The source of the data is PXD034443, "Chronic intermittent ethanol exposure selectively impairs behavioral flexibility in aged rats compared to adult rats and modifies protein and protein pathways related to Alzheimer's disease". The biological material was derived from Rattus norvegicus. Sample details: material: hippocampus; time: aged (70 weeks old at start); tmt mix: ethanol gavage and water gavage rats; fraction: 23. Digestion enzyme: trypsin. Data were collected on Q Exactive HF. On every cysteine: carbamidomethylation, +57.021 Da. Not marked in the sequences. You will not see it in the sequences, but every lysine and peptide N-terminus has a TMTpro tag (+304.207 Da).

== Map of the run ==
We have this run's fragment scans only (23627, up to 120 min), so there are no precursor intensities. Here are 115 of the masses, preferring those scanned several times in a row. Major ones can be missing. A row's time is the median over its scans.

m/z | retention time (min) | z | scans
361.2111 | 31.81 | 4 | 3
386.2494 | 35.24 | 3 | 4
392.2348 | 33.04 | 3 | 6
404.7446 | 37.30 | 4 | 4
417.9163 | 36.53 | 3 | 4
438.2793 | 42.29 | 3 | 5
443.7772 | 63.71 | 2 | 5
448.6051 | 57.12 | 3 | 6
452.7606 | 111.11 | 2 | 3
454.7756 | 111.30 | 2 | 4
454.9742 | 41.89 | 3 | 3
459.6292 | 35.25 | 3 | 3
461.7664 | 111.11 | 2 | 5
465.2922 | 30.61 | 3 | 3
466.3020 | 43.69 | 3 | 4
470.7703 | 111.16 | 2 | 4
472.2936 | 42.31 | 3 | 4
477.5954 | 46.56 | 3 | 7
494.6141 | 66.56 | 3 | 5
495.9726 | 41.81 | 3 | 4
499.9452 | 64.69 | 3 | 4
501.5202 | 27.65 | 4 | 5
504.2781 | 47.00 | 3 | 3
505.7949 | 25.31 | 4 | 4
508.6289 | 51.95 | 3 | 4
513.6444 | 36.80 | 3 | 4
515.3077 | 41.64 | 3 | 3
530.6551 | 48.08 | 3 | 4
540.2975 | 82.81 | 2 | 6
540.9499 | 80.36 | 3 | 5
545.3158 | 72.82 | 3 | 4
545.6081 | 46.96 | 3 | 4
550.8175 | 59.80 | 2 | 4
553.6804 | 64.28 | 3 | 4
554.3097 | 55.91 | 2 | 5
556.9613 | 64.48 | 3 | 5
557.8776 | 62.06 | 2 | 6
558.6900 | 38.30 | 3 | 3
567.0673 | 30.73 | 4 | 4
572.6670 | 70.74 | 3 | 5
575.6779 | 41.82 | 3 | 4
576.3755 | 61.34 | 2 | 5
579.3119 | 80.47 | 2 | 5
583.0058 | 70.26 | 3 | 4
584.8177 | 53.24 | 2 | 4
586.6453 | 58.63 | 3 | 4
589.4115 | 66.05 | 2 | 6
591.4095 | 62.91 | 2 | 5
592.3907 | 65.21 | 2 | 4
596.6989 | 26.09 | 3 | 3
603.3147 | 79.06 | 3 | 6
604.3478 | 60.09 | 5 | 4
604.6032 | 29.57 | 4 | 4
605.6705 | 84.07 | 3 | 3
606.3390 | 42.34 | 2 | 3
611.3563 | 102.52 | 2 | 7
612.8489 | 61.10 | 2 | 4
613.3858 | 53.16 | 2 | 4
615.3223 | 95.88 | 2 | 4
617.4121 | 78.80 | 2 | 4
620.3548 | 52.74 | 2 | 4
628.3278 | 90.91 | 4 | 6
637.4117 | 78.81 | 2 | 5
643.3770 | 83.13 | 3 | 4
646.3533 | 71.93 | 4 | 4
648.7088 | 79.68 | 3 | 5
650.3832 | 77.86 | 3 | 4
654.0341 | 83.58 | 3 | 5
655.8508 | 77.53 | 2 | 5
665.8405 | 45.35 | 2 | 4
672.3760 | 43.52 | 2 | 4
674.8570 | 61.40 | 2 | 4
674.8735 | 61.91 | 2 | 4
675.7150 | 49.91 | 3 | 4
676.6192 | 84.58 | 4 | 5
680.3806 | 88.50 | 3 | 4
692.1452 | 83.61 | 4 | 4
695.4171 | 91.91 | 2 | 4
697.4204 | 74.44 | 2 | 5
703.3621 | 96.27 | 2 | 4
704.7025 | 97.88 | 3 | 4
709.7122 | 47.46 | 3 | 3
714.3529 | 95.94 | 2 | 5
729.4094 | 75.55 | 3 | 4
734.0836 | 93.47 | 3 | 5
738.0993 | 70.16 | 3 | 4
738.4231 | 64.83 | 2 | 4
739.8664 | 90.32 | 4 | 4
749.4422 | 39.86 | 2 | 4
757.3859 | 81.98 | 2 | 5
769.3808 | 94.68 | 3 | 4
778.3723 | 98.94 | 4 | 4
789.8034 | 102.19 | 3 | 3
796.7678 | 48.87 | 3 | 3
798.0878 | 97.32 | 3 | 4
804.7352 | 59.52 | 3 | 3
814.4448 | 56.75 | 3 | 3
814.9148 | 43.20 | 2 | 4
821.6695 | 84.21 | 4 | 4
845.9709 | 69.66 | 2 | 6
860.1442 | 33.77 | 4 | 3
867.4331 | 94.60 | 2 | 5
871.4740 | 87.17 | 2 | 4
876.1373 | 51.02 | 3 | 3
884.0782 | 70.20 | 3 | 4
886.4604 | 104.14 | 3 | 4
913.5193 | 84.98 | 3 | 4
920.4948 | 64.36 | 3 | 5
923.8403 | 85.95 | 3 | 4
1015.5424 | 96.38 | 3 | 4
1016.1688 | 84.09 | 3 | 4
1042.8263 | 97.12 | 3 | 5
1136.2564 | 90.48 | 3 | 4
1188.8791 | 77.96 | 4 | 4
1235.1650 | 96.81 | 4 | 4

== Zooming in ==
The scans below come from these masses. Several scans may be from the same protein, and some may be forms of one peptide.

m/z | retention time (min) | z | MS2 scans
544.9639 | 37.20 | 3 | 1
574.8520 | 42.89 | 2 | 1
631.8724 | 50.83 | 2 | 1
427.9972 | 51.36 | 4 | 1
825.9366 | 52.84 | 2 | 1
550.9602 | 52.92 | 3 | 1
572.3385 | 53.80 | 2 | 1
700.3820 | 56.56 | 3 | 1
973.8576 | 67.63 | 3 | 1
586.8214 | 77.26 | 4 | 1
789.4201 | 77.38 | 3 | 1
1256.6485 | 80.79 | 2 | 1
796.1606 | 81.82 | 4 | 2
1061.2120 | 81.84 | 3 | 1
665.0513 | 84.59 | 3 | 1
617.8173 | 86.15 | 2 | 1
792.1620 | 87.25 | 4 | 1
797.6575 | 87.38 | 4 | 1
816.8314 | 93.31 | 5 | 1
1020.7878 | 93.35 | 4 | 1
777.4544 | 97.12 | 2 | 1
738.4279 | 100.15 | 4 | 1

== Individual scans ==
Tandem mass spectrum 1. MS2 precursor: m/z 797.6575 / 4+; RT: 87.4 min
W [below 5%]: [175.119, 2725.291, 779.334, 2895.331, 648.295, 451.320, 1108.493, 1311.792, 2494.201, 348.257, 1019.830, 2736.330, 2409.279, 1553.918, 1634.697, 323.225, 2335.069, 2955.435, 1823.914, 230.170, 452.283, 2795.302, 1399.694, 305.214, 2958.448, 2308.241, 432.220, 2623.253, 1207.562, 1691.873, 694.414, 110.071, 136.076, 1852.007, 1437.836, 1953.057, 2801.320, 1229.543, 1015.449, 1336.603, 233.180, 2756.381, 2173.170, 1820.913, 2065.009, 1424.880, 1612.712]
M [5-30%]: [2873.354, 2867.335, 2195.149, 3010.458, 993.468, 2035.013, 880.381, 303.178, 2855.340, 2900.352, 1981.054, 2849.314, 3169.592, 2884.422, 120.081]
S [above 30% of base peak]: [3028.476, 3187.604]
Peptide: FLEANKIEFEEVDITMSEEQR + a sodium ion in place of a proton (+21.982 Da) (site open) (90%)
Fragment ions: 120.081 Imm-F, 175.119 y1, 303.178 y2, 305.214 intact tag, 432.220 y3, 452.283 b1, 648.295 y5, 694.414 b3, 779.334 y6, 880.381 y7, 993.468 y8, 1108.493 y9, 1207.562 y10, 1311.792 b6, 1336.603 y11, 1424.880 b7, 1553.918 b8, 1634.697 y13, 1852.007 b10, 1953.057 a11, 1981.054 b11, 2195.149 b13, 2308.241 b14, 2409.279 b15, 2494.201 y18, 2623.253 y19, 2736.330 y20, 2756.381 b18, 3187.604 parent

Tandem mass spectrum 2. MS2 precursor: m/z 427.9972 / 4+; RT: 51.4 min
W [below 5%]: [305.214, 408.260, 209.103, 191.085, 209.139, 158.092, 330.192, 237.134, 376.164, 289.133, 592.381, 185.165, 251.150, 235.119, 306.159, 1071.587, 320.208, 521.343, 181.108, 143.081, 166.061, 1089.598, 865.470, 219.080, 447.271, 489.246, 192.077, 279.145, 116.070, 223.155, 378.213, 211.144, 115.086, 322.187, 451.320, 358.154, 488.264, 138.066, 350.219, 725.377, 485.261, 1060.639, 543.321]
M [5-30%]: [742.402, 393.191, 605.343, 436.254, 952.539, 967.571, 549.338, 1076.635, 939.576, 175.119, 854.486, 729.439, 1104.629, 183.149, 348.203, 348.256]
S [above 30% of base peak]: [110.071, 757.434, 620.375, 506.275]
Peptide: MLAHPLHVISMR (99%)
Fragment ions: 110.071 Imm-H, 158.092 y1-NH3, 175.119 y1, 181.108 int. AH-CO, 183.149 int. PL-CO, 191.085 int. SM-CO, 209.103 int. AH, 209.139 int. HV-CO, 211.144 int. PL, 219.080 int. SM, 223.155 int. LH-CO, 235.119 int. HP, 237.134 int. HV, 251.150 int. LH, 289.133 y2-NH3, 305.214 intact tag, 306.159 y2, 322.187 int. LAH, 348.203 int. HPL, 350.219 int. LHV, 376.164 y3-NH3, 393.191 y3, 408.260 a1, 436.254 b1, 447.271 int. PLHV, 485.261 int. HPLH, 488.264 y4-H2O, 489.246 y4-NH3, 506.275 y4, 521.343 a2, 549.338 b2, 592.381 a3, 605.343 y5, 620.375 b3, 725.377 y6-NH3, 729.439 a4, 742.402 y6, 757.434 b4, 854.486 b5, 939.576 a6, 952.539 y8, 967.571 b6, 1071.587 y9-H2O, 1076.635 a7, 1089.598 y9, 1104.629 b7

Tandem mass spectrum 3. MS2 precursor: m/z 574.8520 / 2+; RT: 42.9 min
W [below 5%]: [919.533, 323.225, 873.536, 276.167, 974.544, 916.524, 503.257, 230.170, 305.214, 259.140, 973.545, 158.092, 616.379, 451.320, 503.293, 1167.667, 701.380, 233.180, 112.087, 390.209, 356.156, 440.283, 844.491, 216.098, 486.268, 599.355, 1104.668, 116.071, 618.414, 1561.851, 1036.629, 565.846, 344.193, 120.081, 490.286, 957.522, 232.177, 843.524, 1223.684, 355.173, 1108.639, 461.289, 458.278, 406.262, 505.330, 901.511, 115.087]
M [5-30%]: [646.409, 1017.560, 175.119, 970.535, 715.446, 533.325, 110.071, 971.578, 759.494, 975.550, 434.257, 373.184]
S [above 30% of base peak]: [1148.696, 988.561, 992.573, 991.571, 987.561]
Peptide: EVIINTR (99%)
Fragment ions: 112.087 Imm-R-NH3, 158.092 y1-NH3, 175.119 y1, 259.140 y2-NH3, 276.167 y2, 305.214 intact tag, 373.184 y3-NH3, 390.209 y3, 406.262 a1, 434.257 b1, 486.268 y4-NH3, 503.293 y4, 505.330 a2, 533.325 b2, 565.846 parent-H2O++, 599.355 y5-NH3, 616.379 y5, 618.414 a3, 646.409 b3, 715.446 y6, 759.494 b4, 873.536 b5, 1148.696 parent

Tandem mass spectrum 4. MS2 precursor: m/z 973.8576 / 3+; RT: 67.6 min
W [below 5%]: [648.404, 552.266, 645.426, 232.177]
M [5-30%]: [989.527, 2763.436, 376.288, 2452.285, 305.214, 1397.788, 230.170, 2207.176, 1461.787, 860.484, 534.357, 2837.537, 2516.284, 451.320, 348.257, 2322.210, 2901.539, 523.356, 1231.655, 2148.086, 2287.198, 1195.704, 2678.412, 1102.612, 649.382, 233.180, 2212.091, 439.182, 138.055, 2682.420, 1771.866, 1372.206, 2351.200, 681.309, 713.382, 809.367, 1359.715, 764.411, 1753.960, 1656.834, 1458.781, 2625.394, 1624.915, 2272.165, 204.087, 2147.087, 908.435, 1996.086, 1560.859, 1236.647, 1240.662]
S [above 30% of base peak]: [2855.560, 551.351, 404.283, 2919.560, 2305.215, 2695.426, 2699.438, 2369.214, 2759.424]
Peptide: VFPPDEIEQVSNKDDM(ox)K (99%)
Fragment ions: 305.214 intact tag, 376.288 a1, 404.283 b1, 439.182 int. PPDE, 451.320 y1, 523.356 a2, 534.357 y2-CH4SO, 551.351 b2, 552.266 int. PPDEI, 648.404 b3, 649.382 y3-CH4SO, 681.309 int. PPDEIE, 713.382 y3, 764.411 y4-CH4SO, 860.484 b5, 989.527 b6, 1102.612 b7, 1231.655 b8, 1359.715 b9, 1397.788 y7-CH4SO, 1458.781 b10, 1461.787 y7, 1560.859 y8, 1624.915 y9-CH4SO, 1753.960 y10-CH4SO, 1996.086 y12-CH4SO, 2207.176 b14, 2272.165 y14, 2305.215 y15-CH4SO, 2322.210 b15, 2351.200 y15-H2O, 2369.214 y15, 2452.285 y16-CH4SO, 2516.284 y16, 2919.560 parent

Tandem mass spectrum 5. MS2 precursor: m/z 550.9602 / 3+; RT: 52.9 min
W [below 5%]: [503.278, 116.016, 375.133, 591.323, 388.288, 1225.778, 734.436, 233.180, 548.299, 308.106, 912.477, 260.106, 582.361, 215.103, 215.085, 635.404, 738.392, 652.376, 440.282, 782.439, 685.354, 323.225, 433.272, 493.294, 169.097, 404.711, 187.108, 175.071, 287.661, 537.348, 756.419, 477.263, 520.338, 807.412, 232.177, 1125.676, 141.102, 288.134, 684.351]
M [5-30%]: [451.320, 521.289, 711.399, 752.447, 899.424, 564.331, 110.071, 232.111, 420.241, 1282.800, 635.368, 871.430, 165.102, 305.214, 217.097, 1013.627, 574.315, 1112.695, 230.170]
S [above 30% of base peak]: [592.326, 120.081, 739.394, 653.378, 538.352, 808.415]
Peptide: DTAFCVDSK (99%)
Fragment ions: 120.081 Imm-F, 187.108 int. VD-CO, 215.103 int. VD, 232.111 int. CV-CO, 260.106 int. CV, 305.214 intact tag, 308.106 int. FC, 375.133 int. CVD, 420.241 b1, 451.320 y1, 493.294 a2, 503.278 b2-H2O, 520.338 y2-H2O, 521.289 b2, 538.352 y2, 564.331 a3, 574.315 b3-H2O, 592.326 b3, 635.368 y3-H2O, 653.378 y3, 711.399 a4, 734.436 y4-H2O, 739.394 b4, 752.447 y4, 871.430 a5, 899.424 b5, 912.477 y5

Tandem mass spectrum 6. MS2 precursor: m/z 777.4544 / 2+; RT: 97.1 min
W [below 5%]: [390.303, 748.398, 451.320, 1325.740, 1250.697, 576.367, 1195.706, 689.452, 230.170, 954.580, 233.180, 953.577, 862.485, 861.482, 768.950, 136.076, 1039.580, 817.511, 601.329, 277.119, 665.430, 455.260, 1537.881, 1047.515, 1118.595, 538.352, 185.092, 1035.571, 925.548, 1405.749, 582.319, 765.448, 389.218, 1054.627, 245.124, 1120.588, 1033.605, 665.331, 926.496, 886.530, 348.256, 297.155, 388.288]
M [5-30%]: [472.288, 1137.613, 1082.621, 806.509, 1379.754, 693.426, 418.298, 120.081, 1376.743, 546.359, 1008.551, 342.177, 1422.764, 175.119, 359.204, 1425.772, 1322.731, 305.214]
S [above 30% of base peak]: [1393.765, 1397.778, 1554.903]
Peptide: LQFLFELPSR (99%)
Fragment ions: 120.081 Imm-F, 175.119 y1, 245.124 y2-NH3, 305.214 intact tag, 342.177 y3-NH3, 359.204 y3, 389.218 int. QFL, 390.303 a1, 418.298 b1, 455.260 y4-NH3, 472.288 y4, 546.359 b2, 601.329 y5, 665.430 a3, 693.426 b3, 748.398 y6, 806.509 b4, 861.482 y7, 953.577 b5, 954.580 b5 13C, 1008.551 y8, 1054.627 a6, 1082.621 b6, 1118.595 y9-H2O, 1195.706 b7

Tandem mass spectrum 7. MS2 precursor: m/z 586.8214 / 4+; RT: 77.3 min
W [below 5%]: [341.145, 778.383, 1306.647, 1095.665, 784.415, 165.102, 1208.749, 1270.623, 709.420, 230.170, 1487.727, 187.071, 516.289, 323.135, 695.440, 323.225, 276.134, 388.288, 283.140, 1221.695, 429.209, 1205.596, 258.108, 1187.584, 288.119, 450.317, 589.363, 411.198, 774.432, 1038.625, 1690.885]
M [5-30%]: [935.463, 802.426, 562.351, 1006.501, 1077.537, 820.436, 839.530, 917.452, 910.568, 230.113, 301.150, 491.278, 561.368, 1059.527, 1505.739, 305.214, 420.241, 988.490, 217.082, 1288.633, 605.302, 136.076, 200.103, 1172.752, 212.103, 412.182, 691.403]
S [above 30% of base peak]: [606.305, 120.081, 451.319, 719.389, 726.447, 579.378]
Peptide: DADLTDAAQTQALFQK (99%)
Fragment ions: 120.081 Imm-F, 187.071 int. AD, 200.103 int. AQ, 212.103 int. QT-H2O, 217.082 int. TD, 230.113 int. QT, 258.108 int. DAA, 276.134 int. FQ, 283.140 int. AQT-H2O, 288.119 int. TDA, 301.150 int. AQT, 305.214 intact tag, 420.241 b1, 429.209 int. AQTQ, 451.319 y1, 491.278 b2, 561.368 y2-H2O, 562.351 y2-NH3, 579.378 y2, 606.305 b3, 709.420 y3-NH3, 719.389 b4, 726.447 y3, 802.426 b5-H2O, 820.436 b5, 839.530 y4, 910.568 y5, 917.452 b6-H2O, 935.463 b6, 988.490 b7-H2O, 1006.501 b7, 1038.625 y6, 1059.527 b8-H2O, 1077.537 b8, 1187.584 b9-H2O, 1205.596 b9, 1288.633 b10-H2O, 1306.647 b10, 1487.727 b12-H2O, 1505.739 b12

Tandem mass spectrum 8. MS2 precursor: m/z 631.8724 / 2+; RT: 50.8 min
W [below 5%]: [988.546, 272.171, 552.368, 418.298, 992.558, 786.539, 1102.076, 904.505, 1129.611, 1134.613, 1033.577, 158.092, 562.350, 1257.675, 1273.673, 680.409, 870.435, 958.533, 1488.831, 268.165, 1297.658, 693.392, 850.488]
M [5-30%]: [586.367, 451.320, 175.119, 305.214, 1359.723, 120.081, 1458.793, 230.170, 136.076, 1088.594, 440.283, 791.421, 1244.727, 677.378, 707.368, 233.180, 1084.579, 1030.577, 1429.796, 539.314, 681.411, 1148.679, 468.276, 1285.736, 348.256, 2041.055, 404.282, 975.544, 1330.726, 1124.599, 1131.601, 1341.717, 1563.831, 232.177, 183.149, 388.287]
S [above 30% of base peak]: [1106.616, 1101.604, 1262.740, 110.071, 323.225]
Peptide: SAVDNLALR (90%)
Fragment ions: 158.092 y1-NH3, 175.119 y1, 305.214 intact tag, 562.350 b3, 586.367 y5, 677.378 b4, 791.421 b5, 904.505 b6, 975.544 b7, 1262.740 parent

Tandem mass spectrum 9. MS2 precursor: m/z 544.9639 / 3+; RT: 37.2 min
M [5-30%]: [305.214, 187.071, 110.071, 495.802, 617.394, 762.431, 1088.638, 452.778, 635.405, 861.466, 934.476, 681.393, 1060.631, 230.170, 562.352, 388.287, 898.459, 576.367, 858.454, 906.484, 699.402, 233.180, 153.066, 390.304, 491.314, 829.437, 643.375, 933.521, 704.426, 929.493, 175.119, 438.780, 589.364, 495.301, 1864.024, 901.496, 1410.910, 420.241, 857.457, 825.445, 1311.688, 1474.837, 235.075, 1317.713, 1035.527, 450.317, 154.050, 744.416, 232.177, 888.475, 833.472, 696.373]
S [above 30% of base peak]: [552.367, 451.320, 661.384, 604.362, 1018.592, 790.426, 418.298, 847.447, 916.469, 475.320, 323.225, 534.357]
Peptide: LGEGEGSM(ox)TK (99%)
Fragment ions: 187.071 int. GE, 235.075 int. SM(ox), 305.214 intact tag, 390.304 a1, 418.298 b1, 451.320 y1, 475.320 b2, 534.357 y2-H2O, 552.367 y2, 576.367 a3, 604.362 b3, 635.405 y3-CH4SO, 643.375 b4-H2O, 661.384 b4, 681.393 y3-H2O, 699.402 y3, 762.431 a5, 790.426 b5, 825.445 y5-H2O, 829.437 b6-H2O, 847.447 b6, 906.484 a7, 916.469 b7-H2O, 934.476 b7

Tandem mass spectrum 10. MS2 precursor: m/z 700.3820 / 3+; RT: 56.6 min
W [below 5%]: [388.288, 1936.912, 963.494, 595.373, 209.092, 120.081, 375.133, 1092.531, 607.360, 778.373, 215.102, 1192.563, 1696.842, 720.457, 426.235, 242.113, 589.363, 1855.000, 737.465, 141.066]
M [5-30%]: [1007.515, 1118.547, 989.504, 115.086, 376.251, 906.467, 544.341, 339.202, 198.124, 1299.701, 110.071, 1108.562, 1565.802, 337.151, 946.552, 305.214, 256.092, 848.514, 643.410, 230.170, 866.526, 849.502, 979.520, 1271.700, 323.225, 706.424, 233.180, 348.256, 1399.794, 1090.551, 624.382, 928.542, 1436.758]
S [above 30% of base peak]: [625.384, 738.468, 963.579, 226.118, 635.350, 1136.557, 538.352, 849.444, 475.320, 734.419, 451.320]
Peptide: AVCVN(deam)GTEPQLSSK (99%)
Fragment ions: 198.124 int. PQ-CO, 215.102 int. VN(deam), 226.118 int. PQ, 305.214 intact tag, 339.202 int. PQL, 348.256 a1, 375.133 int. CVN(deam), 376.251 b1, 426.235 int. PQLS, 451.320 y1, 475.320 b2, 538.352 y2, 607.360 a3, 625.384 y3, 635.350 b3, 706.424 a4, 720.457 y4-H2O, 734.419 b4, 738.468 y4, 848.514 y5-H2O, 849.444 b5, 849.502 y5-NH3, 866.526 y5, 906.467 b6, 946.552 y6-NH3, 963.579 y6, 979.520 a7, 989.504 b7-H2O, 1007.515 b7, 1108.562 a8, 1118.547 b8-H2O, 1136.557 b8

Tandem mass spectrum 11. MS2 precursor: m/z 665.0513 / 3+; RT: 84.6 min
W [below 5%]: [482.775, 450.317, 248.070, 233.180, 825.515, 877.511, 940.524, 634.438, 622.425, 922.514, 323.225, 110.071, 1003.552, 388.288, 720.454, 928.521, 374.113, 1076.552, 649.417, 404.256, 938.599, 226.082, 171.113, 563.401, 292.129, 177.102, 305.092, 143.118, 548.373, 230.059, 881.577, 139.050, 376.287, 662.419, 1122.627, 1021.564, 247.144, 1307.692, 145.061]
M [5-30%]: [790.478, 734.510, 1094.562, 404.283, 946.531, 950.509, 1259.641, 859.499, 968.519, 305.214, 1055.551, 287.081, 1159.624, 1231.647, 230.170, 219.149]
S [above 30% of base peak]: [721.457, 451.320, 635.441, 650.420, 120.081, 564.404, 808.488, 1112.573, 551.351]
Peptide: VFVASCSGFVAIK (99%)
Fragment ions: 120.081 Imm-F, 143.118 int. VA-CO, 145.061 int. SG, 171.113 int. VA, 219.149 int. FV-CO, 230.059 int. SC-H2O, 247.144 int. FV, 248.070 int. SC, 287.081 int. CSG-H2O, 292.129 int. SGF, 305.092 int. CSG, 305.214 intact tag, 376.287 a1, 404.283 b1, 451.320 y1, 551.351 b2, 564.404 y2, 622.425 a3, 635.441 y3, 650.420 b3, 721.457 b4, 734.510 y4, 790.478 b5-H2O, 808.488 b5, 881.577 y5, 938.599 y6, 940.524 a6, 950.509 b6-H2O, 968.519 b6, 1055.551 b7, 1094.562 b8-H2O, 1112.573 b8, 1231.647 a9, 1259.641 b9

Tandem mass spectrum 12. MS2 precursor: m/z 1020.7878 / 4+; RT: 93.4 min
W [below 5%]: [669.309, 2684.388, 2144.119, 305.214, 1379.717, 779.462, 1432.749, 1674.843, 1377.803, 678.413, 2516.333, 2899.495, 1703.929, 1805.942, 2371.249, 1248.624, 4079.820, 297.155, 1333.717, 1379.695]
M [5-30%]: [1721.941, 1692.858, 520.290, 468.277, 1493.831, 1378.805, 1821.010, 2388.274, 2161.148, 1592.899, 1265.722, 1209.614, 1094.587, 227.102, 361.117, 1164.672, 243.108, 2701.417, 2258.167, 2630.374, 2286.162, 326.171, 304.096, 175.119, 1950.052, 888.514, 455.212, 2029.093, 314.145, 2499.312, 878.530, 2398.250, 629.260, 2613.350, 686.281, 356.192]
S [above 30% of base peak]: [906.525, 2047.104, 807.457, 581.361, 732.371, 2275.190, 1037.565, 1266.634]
Peptide: YLPEVMGDGLANQINNPEVEVDITKPDMTIR (99%)
Fragment ions: 175.119 y1, 227.102 int. PE, 243.108 int. NQ, 304.096 int. MGD, 305.214 intact tag, 314.145 int. ANQ, 326.171 int. PEV, 356.192 int. NQI, 361.117 int. MGDG, 455.212 int. PEVE, 468.277 b1, 520.290 y4, 581.361 b2, 629.260 int. PEVMGD, 669.309 int. PEVEVD, 678.413 b3, 732.371 y6, 779.462 a4, 807.457 b4, 878.530 a5, 888.514 b5-H2O, 906.525 b5, 1037.565 b6, 1094.587 b7, 1164.672 y7, 1209.614 b8, 1248.624 b9-H2O, 1265.722 y8, 1266.634 b9, 1378.805 y9, 1379.717 b10, 1432.749 b11-H2O, 1493.831 y10, 1592.899 y11, 1674.843 b13-H2O, 1692.858 b13, 1703.929 y12-H2O, 1721.941 y12, 1805.942 b14, 1821.010 y13, 1950.052 y14, 2029.093 y15-H2O, 2047.104 y15, 2144.119 y16-NH3, 2161.148 y16, 2258.167 y17-NH3, 2275.190 y17, 2371.249 y18-NH3, 2388.274 y18, 2499.312 y19-NH3, 2516.333 y19, 2613.350 y20-NH3, 2630.374 y20, 2684.388 y21-NH3, 2701.417 y21

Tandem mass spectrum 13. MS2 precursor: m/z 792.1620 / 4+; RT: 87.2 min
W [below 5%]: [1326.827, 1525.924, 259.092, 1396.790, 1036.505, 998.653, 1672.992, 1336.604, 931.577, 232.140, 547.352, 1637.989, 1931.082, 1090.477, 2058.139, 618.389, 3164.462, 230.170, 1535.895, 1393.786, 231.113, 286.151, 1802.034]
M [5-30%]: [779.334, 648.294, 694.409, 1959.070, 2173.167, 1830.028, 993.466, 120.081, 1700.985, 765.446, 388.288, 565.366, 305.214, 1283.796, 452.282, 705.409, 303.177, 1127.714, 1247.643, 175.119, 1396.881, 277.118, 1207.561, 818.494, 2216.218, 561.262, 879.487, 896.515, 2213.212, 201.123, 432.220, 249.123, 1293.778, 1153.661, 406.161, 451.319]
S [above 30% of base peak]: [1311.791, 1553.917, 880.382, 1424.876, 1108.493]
Relative to scan 1, this peptide measures about 21.98 Da lighter. Recurring here: scan 1's y3, y5, y6, y7, y8, y9, y10 and y11. Shifted by that mass: scan 1's b10 to 1830.028, b11 to 1959.070, b13 to 2173.167.
Peptide: FLEANKIEFEEVDITMSEEQR (99%)
Fragment ions: 120.081 Imm-F, 175.119 y1, 249.123 int. EF-CO, 259.092 int. EE, 277.118 int. EF, 286.151 y2-NH3, 303.177 y2, 305.214 intact tag, 406.161 int. EFE, 432.220 y3, 452.282 b1, 547.352 b2-H2O, 561.262 y4, 565.366 b2, 618.389 int. ANK, 648.294 y5, 694.409 b3, 765.446 b4, 779.334 y6, 879.487 b5, 880.382 y7, 993.466 y8, 1090.477 y9-H2O, 1108.493 y9, 1207.561 y10, 1283.796 a6, 1293.778 b6-H2O, 1311.791 b6, 1336.604 y11, 1396.881 a7, 1424.876 b7, 1525.924 a8, 1535.895 b8-H2O, 1553.917 b8, 1672.992 a9, 1700.985 b9, 1802.034 a10, 1830.028 b10, 1931.082 a11, 1959.070 b11, 2058.139 b12, 2173.167 b13

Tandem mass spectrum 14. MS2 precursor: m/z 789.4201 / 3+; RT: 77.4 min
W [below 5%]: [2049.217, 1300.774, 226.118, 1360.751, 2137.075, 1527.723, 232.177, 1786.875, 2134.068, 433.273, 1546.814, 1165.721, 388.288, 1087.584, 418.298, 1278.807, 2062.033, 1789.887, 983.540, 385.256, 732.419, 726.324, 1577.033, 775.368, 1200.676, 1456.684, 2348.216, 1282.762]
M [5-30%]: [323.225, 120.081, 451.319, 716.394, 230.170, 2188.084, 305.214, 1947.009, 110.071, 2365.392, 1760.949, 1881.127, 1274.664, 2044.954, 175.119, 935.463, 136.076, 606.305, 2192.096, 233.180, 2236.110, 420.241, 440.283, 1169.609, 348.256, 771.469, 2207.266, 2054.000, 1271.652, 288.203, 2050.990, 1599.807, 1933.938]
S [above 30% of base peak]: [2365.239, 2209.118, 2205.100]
Peptide: none found

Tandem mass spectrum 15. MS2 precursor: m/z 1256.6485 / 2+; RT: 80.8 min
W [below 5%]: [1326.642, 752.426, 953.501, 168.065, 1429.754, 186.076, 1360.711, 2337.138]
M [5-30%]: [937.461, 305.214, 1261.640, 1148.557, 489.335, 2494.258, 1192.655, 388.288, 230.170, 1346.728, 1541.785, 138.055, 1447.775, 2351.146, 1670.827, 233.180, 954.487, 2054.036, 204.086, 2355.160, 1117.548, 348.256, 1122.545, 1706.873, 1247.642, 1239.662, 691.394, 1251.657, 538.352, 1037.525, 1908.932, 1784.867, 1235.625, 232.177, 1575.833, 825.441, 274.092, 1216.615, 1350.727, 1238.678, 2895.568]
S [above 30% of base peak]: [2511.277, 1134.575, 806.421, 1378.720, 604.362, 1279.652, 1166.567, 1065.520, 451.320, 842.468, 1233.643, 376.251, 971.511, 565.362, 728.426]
Peptide: ALDSDMQTLVYENYNK (99%)
Fragment ions: 305.214 intact tag, 348.256 a1, 376.251 b1, 451.320 y1, 489.335 b2, 565.362 y2, 604.362 b3, 691.394 b4, 728.426 y3, 806.421 b5, 825.441 y4-NH3, 842.468 y4, 937.461 b6, 953.501 y5-H2O, 954.487 y5-NH3, 971.511 y5, 1037.525 a7, 1065.520 b7, 1117.548 y6-NH3, 1134.575 y6, 1148.557 b8-H2O, 1166.567 b8, 1216.615 y7-NH3, 1233.643 y7, 1247.642 parent-H2O++, 1251.657 a9, 1261.640 b9-H2O, 1279.652 b9, 1346.728 y8, 1350.727 a10, 1360.711 b10-H2O, 1378.720 b10, 1429.754 y9-H2O, 1447.775 y9, 1541.785 b11, 1575.833 y10, 1670.827 b12, 1706.873 y11, 1784.867 b13, 1908.932 y13

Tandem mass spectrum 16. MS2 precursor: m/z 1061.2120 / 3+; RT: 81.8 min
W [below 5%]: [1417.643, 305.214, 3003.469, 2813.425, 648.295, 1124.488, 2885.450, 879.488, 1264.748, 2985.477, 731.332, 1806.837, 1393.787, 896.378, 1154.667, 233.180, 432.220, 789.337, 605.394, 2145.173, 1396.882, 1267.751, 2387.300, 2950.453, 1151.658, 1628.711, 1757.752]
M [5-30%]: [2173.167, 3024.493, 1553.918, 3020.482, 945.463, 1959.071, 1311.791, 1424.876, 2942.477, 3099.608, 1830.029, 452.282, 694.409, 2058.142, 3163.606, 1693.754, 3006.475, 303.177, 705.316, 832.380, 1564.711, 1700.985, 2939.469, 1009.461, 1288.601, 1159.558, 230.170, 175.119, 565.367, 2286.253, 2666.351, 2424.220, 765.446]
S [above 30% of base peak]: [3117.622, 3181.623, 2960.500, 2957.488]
Compared with scan 13, the neutral mass is about 16.00 Da heavier. Recurring here: that scan's b10, b11, b12, b13, y1, y2, y3 and y5. Shifted by that mass: that scan's y7 to 896.378, y8 to 1009.461, y9 to 1124.488.
Peptide: FLEANKIEFEEVDITM(ox)SEEQR (99%)
Fragment ions: 175.119 y1, 303.177 y2, 305.214 intact tag, 432.220 y3, 452.282 b1, 565.367 b2, 648.295 y5, 694.409 b3, 731.332 y6-CH4SO, 765.446 b4, 832.380 y7-CH4SO, 879.488 b5, 896.378 y7, 945.463 y8-CH4SO, 1009.461 y8, 1124.488 y9, 1159.558 y10-CH4SO, 1288.601 y11-CH4SO, 1311.791 b6, 1396.882 a7, 1417.643 y12-CH4SO, 1424.876 b7, 1553.918 b8, 1564.711 y13-CH4SO, 1628.711 y13, 1693.754 y14-CH4SO, 1700.985 b9, 1757.752 y14, 1806.837 y15-CH4SO, 1830.029 b10, 1959.071 b11, 2058.142 b12, 2145.173 a13, 2173.167 b13, 2286.253 b14, 2387.300 b15, 2424.220 y18-CH4SO, 2666.351 y20-CH4SO, 3181.623 parent

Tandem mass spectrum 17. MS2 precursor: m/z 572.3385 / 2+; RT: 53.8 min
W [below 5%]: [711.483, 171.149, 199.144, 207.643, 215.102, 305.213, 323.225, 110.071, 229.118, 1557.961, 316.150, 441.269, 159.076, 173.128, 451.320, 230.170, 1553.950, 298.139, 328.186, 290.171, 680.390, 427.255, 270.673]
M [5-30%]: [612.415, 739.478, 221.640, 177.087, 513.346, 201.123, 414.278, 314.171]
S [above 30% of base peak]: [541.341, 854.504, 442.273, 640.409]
Peptide: HVVVDLSA (99%)
Fragment ions: 110.071 Imm-H, 159.076 y2-H2O, 171.149 int. VV-CO, 173.128 int. LS-CO, 177.087 y2, 199.144 int. VV, 201.123 int. LS, 215.102 int. VD, 229.118 int. DL, 290.171 y3, 298.139 int. DLS-H2O, 305.213 intact tag, 314.171 int. VVD, 316.150 int. DLS, 328.186 int. VDL, 414.278 a1, 427.255 int. VVDL, 442.273 b1, 513.346 a2, 541.341 b2, 612.415 a3, 640.409 b3, 711.483 a4, 739.478 b4, 854.504 b5

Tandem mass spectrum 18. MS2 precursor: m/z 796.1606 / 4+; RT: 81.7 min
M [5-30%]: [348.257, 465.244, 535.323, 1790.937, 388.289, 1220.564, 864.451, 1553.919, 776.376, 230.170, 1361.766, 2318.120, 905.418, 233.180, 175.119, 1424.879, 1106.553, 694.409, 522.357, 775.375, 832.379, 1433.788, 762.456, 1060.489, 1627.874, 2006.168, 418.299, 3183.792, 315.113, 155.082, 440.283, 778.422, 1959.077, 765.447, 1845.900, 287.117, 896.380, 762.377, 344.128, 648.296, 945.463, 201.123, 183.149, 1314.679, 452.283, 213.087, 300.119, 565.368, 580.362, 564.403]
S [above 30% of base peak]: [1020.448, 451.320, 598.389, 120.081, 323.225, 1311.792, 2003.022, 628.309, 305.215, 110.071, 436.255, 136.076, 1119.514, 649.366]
The same neutral mass as scan 16, at another charge and at about the same time. Recurring here: that scan's b4, b6, b7, b8, b11, y1, y5 and y7.
Peptide: FLEANKIEFEEVDITM(ox)SEEQR (99%)
Fragment ions: 120.081 Imm-F, 175.119 y1, 305.215 intact tag, 452.283 b1, 565.368 b2, 648.296 y5, 694.409 b3, 765.447 b4, 832.379 y7-CH4SO, 896.380 y7, 945.463 y8-CH4SO, 1060.489 y9-CH4SO, 1311.792 b6, 1424.879 b7, 1553.919 b8, 1959.077 b11

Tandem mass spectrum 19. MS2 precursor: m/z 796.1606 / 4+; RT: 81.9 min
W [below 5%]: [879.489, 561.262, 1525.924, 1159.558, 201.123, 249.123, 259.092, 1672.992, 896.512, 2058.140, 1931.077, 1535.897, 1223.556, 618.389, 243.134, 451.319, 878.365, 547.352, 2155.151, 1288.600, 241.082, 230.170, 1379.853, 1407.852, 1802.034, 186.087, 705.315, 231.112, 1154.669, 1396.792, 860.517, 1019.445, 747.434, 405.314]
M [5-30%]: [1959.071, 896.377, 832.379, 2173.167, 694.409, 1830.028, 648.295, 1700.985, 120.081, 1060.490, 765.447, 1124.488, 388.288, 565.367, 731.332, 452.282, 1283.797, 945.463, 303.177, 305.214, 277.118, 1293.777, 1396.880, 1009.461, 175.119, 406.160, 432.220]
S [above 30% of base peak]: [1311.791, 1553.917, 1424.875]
The same precursor as scan 18 and at about the same time. The peaks in common include that scan's b4, b6, b7, b8, b11, y1, y5 and y7.
Peptide: FLEANKIEFEEVDITM(ox)SEEQR (99%)
Fragment ions: 120.081 Imm-F, 175.119 y1, 186.087 int. AN, 241.082 int. EE-H2O, 243.134 int. LE, 249.123 int. EF-CO, 259.092 int. EE, 277.118 int. EF, 303.177 y2, 305.214 intact tag, 406.160 int. EFE, 432.220 y3, 452.282 b1, 547.352 b2-H2O, 561.262 y4, 565.367 b2, 618.389 int. ANK, 648.295 y5, 694.409 b3, 731.332 y6-CH4SO, 747.434 b4-H2O, 765.447 b4, 832.379 y7-CH4SO, 878.365 y7-H2O, 879.489 b5, 896.377 y7, 945.463 y8-CH4SO, 1009.461 y8, 1060.490 y9-CH4SO, 1124.488 y9, 1159.558 y10-CH4SO, 1223.556 y10, 1283.797 a6, 1288.600 y11-CH4SO, 1293.777 b6-H2O, 1311.791 b6, 1396.880 a7, 1407.852 b7-NH3, 1424.875 b7, 1525.924 a8, 1535.897 b8-H2O, 1553.917 b8, 1672.992 a9, 1700.985 b9, 1802.034 a10, 1830.028 b10, 1931.077 a11, 1959.071 b11, 2058.140 b12, 2155.151 b13-H2O, 2173.167 b13

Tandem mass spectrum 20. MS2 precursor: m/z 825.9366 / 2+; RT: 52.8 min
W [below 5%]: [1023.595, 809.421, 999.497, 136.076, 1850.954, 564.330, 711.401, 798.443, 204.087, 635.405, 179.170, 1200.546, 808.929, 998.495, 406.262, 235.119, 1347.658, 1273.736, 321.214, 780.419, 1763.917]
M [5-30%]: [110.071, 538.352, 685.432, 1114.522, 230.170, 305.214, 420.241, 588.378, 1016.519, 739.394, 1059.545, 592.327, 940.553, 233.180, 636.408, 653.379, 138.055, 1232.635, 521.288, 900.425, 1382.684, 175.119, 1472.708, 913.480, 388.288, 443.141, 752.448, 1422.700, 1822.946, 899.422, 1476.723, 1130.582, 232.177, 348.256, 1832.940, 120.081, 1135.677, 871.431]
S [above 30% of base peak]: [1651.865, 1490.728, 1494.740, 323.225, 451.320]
The same neutral mass as scan 5, at another charge and at about the same time. Shared peaks include that scan's b2, b3, b4, b5, y1, y2, y3 and y4.
Peptide: DTAFCVDSK (99%)
Fragment ions: 120.081 Imm-F, 305.214 intact tag, 420.241 b1, 451.320 y1, 521.288 b2, 538.352 y2, 564.330 a3, 592.327 b3, 653.379 y3, 711.401 a4, 739.394 b4, 752.448 y4, 871.431 a5, 899.422 b5, 998.495 b6, 999.497 b6 13C, 1059.545 y6, 1130.582 y7, 1200.546 b8

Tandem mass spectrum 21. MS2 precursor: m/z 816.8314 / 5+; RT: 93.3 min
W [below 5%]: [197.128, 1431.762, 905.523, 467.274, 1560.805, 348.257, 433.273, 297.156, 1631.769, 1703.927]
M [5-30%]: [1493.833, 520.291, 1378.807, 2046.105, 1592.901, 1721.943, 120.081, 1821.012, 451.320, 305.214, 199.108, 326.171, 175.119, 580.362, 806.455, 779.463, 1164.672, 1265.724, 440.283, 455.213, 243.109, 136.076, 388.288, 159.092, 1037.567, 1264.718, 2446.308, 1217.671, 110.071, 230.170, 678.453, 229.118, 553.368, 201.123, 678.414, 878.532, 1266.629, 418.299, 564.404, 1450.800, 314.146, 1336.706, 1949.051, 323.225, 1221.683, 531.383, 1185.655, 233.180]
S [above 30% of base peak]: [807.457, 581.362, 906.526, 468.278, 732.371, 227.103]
Same neutral mass as scan 12, in a different charge state and at about the same time. Shared peaks include that scan's y6, y7, y8, y9, y10, y11, y12 and y13.
Peptide: YLPEVMGDGLANQINNPEVEVDITKPDMTIR (99%)
Fragment ions: 136.076 Imm-Y, 175.119 y1, 199.108 int. PE-CO, 201.123 int. EV-CO, 227.103 int. PE, 229.118 int. EV, 243.109 int. NQ, 305.214 intact tag, 314.146 int. ANQ, 326.171 int. PEV, 440.283 a1, 455.213 int. PEVE, 468.278 b1, 520.291 y4, 553.368 a2, 581.362 b2, 678.414 b3, 732.371 y6, 779.463 a4, 807.457 b4, 878.532 a5, 906.526 b5, 1037.567 b6, 1164.672 y7, 1265.724 y8, 1266.629 b9, 1378.807 y9, 1493.833 y10, 1592.901 y11, 1703.927 y12-H2O, 1721.943 y12, 1821.012 y13

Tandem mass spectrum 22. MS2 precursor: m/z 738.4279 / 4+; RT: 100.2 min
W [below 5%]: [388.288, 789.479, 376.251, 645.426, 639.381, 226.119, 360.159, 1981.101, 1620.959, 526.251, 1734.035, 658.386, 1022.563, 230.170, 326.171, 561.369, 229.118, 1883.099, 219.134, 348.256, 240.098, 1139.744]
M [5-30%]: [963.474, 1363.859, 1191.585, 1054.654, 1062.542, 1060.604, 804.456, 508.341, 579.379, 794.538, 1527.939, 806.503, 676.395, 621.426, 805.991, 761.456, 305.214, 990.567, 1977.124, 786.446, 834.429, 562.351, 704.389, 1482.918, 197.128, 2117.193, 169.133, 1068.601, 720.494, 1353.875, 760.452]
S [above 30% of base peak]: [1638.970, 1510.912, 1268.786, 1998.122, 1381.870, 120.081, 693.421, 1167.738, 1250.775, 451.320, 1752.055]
Peptide: GKPYLTLEQLMDFINQK (99%)
Fragment ions: 120.081 Imm-F, 305.214 intact tag, 360.159 int. LMD, 451.320 y1, 561.369 y2-H2O, 562.351 y2-NH3, 579.379 y2, 676.395 y3-NH3, 693.421 y3, 789.479 y4-NH3, 794.538 b2, 806.503 y4, 990.567 b12-H2O++, 1054.654 b4, 1068.601 y6, 1139.744 a5, 1167.738 b5, 1250.775 b6-H2O, 1268.786 b6, 1353.875 a7, 1363.859 b7-H2O, 1381.870 b7, 1482.918 a8, 1510.912 b8, 1620.959 b9-H2O, 1638.970 b9, 1734.035 b10-H2O, 1752.055 b10, 1883.099 b11, 1981.101 b12-NH3, 1998.122 b12

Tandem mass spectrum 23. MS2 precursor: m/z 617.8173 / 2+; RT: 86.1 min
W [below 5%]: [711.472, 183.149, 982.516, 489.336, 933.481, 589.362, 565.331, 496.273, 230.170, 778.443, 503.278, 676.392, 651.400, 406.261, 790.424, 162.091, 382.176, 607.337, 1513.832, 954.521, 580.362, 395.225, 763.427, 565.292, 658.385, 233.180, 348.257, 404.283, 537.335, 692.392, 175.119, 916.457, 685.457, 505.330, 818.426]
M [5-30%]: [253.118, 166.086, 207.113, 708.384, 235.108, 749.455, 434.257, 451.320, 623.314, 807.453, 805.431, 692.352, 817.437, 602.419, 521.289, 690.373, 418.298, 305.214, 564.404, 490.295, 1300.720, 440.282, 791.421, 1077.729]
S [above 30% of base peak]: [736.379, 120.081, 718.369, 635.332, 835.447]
Peptide: ESNTVFSF (99%)
Fragment ions: 120.081 Imm-F, 166.086 y1, 235.108 y2-H2O, 253.118 y2, 305.214 intact tag, 382.176 y3-H2O, 406.261 a1, 434.257 b1, 503.278 b2-H2O, 521.289 b2, 607.337 a3, 635.332 b3, 708.384 a4, 718.369 b4-H2O, 736.379 b4, 807.453 a5, 817.437 b5-H2O, 818.426 b5-NH3, 835.447 b5, 954.521 a6, 982.516 b6

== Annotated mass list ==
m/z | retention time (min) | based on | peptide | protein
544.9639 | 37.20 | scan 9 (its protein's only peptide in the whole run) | LGEGEGSM(ox)TK | Snx5 (rests on one peptide)
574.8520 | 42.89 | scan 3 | EVIINTR | Pcca
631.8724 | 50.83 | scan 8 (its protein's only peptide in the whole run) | SAVDNLALR | Olfml1 (rests on one peptide)
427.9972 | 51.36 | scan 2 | MLAHPLHVISMR | Mtch1
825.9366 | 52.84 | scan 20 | DTAFCVDSK | Lgi3
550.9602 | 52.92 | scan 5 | DTAFCVDSK | Lgi3
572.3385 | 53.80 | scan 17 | HVVVDLSA | Lgi3
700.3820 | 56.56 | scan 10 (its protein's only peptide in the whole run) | AVCVN(deam)GTEPQLSSK | Stk11 (rests on one peptide)
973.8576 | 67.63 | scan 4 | VFPPDEIEQVSNKDDM(ox)K | Mtch1
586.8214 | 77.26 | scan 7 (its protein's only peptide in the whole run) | DADLTDAAQTQALFQK | Gfus (rests on one peptide)
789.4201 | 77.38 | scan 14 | not assigned | -
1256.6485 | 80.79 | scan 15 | ALDSDMQTLVYENYNK | Vps51
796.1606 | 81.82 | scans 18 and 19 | FLEANKIEFEEVDITM(ox)SEEQR | Sh3bgrl2
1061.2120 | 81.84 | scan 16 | FLEANKIEFEEVDITM(ox)SEEQR | Sh3bgrl2
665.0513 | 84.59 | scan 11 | VFVASCSGFVAIK | Sh3bgrl2
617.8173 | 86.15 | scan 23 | ESNTVFSF | Sh3bgrl2
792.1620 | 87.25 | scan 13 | FLEANKIEFEEVDITMSEEQR | Sh3bgrl2
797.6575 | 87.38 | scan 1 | FLEANKIEFEEVDITMSEEQR, carrying a sodium ion in place of a proton (+21.982 Da) at an undetermined site | Sh3bgrl2
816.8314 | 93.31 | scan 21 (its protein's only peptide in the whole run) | YLPEVMGDGLANQINNPEVEVDITKPDMTIR | Gpc1 (rests on one peptide)
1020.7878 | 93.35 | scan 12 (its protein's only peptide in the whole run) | YLPEVMGDGLANQINNPEVEVDITKPDMTIR | Gpc1 (rests on one peptide)
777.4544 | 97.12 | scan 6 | LQFLFELPSR | Vps51
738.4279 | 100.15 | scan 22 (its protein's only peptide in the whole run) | GKPYLTLEQLMDFINQK | Plcb3 (rests on one peptide)

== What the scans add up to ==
- Scans 1, 11, 13, 16, 18, 19 and 23: 3 peptides of SH3 domain binding glutamate-rich protein like 2 (Sh3bgrl2, A0ABK0LV52). These scans cover residues 5-17, 26-46 and 87-94 of its 140 residues.
- Scans 2 and 4: 2 peptides of Mitochondrial carrier homolog 1 (Mtch1, B0BN30). These scans cover residues 172-188 and 210-221 of its 389 residues.
- Scans 5, 17 and 20: 2 peptides of Leucine-rich repeat LGI family, member 3 (Lgi3, D3ZN61). These scans cover residues 48-56 and 541-548 of its 548 residues.
- Scans 6 and 15: 2 peptides of Vacuolar protein sorting-associated protein 51 homolog (Vps51, A6HZC7). These scans cover residues 99-114 and 177-186 of its 782 residues.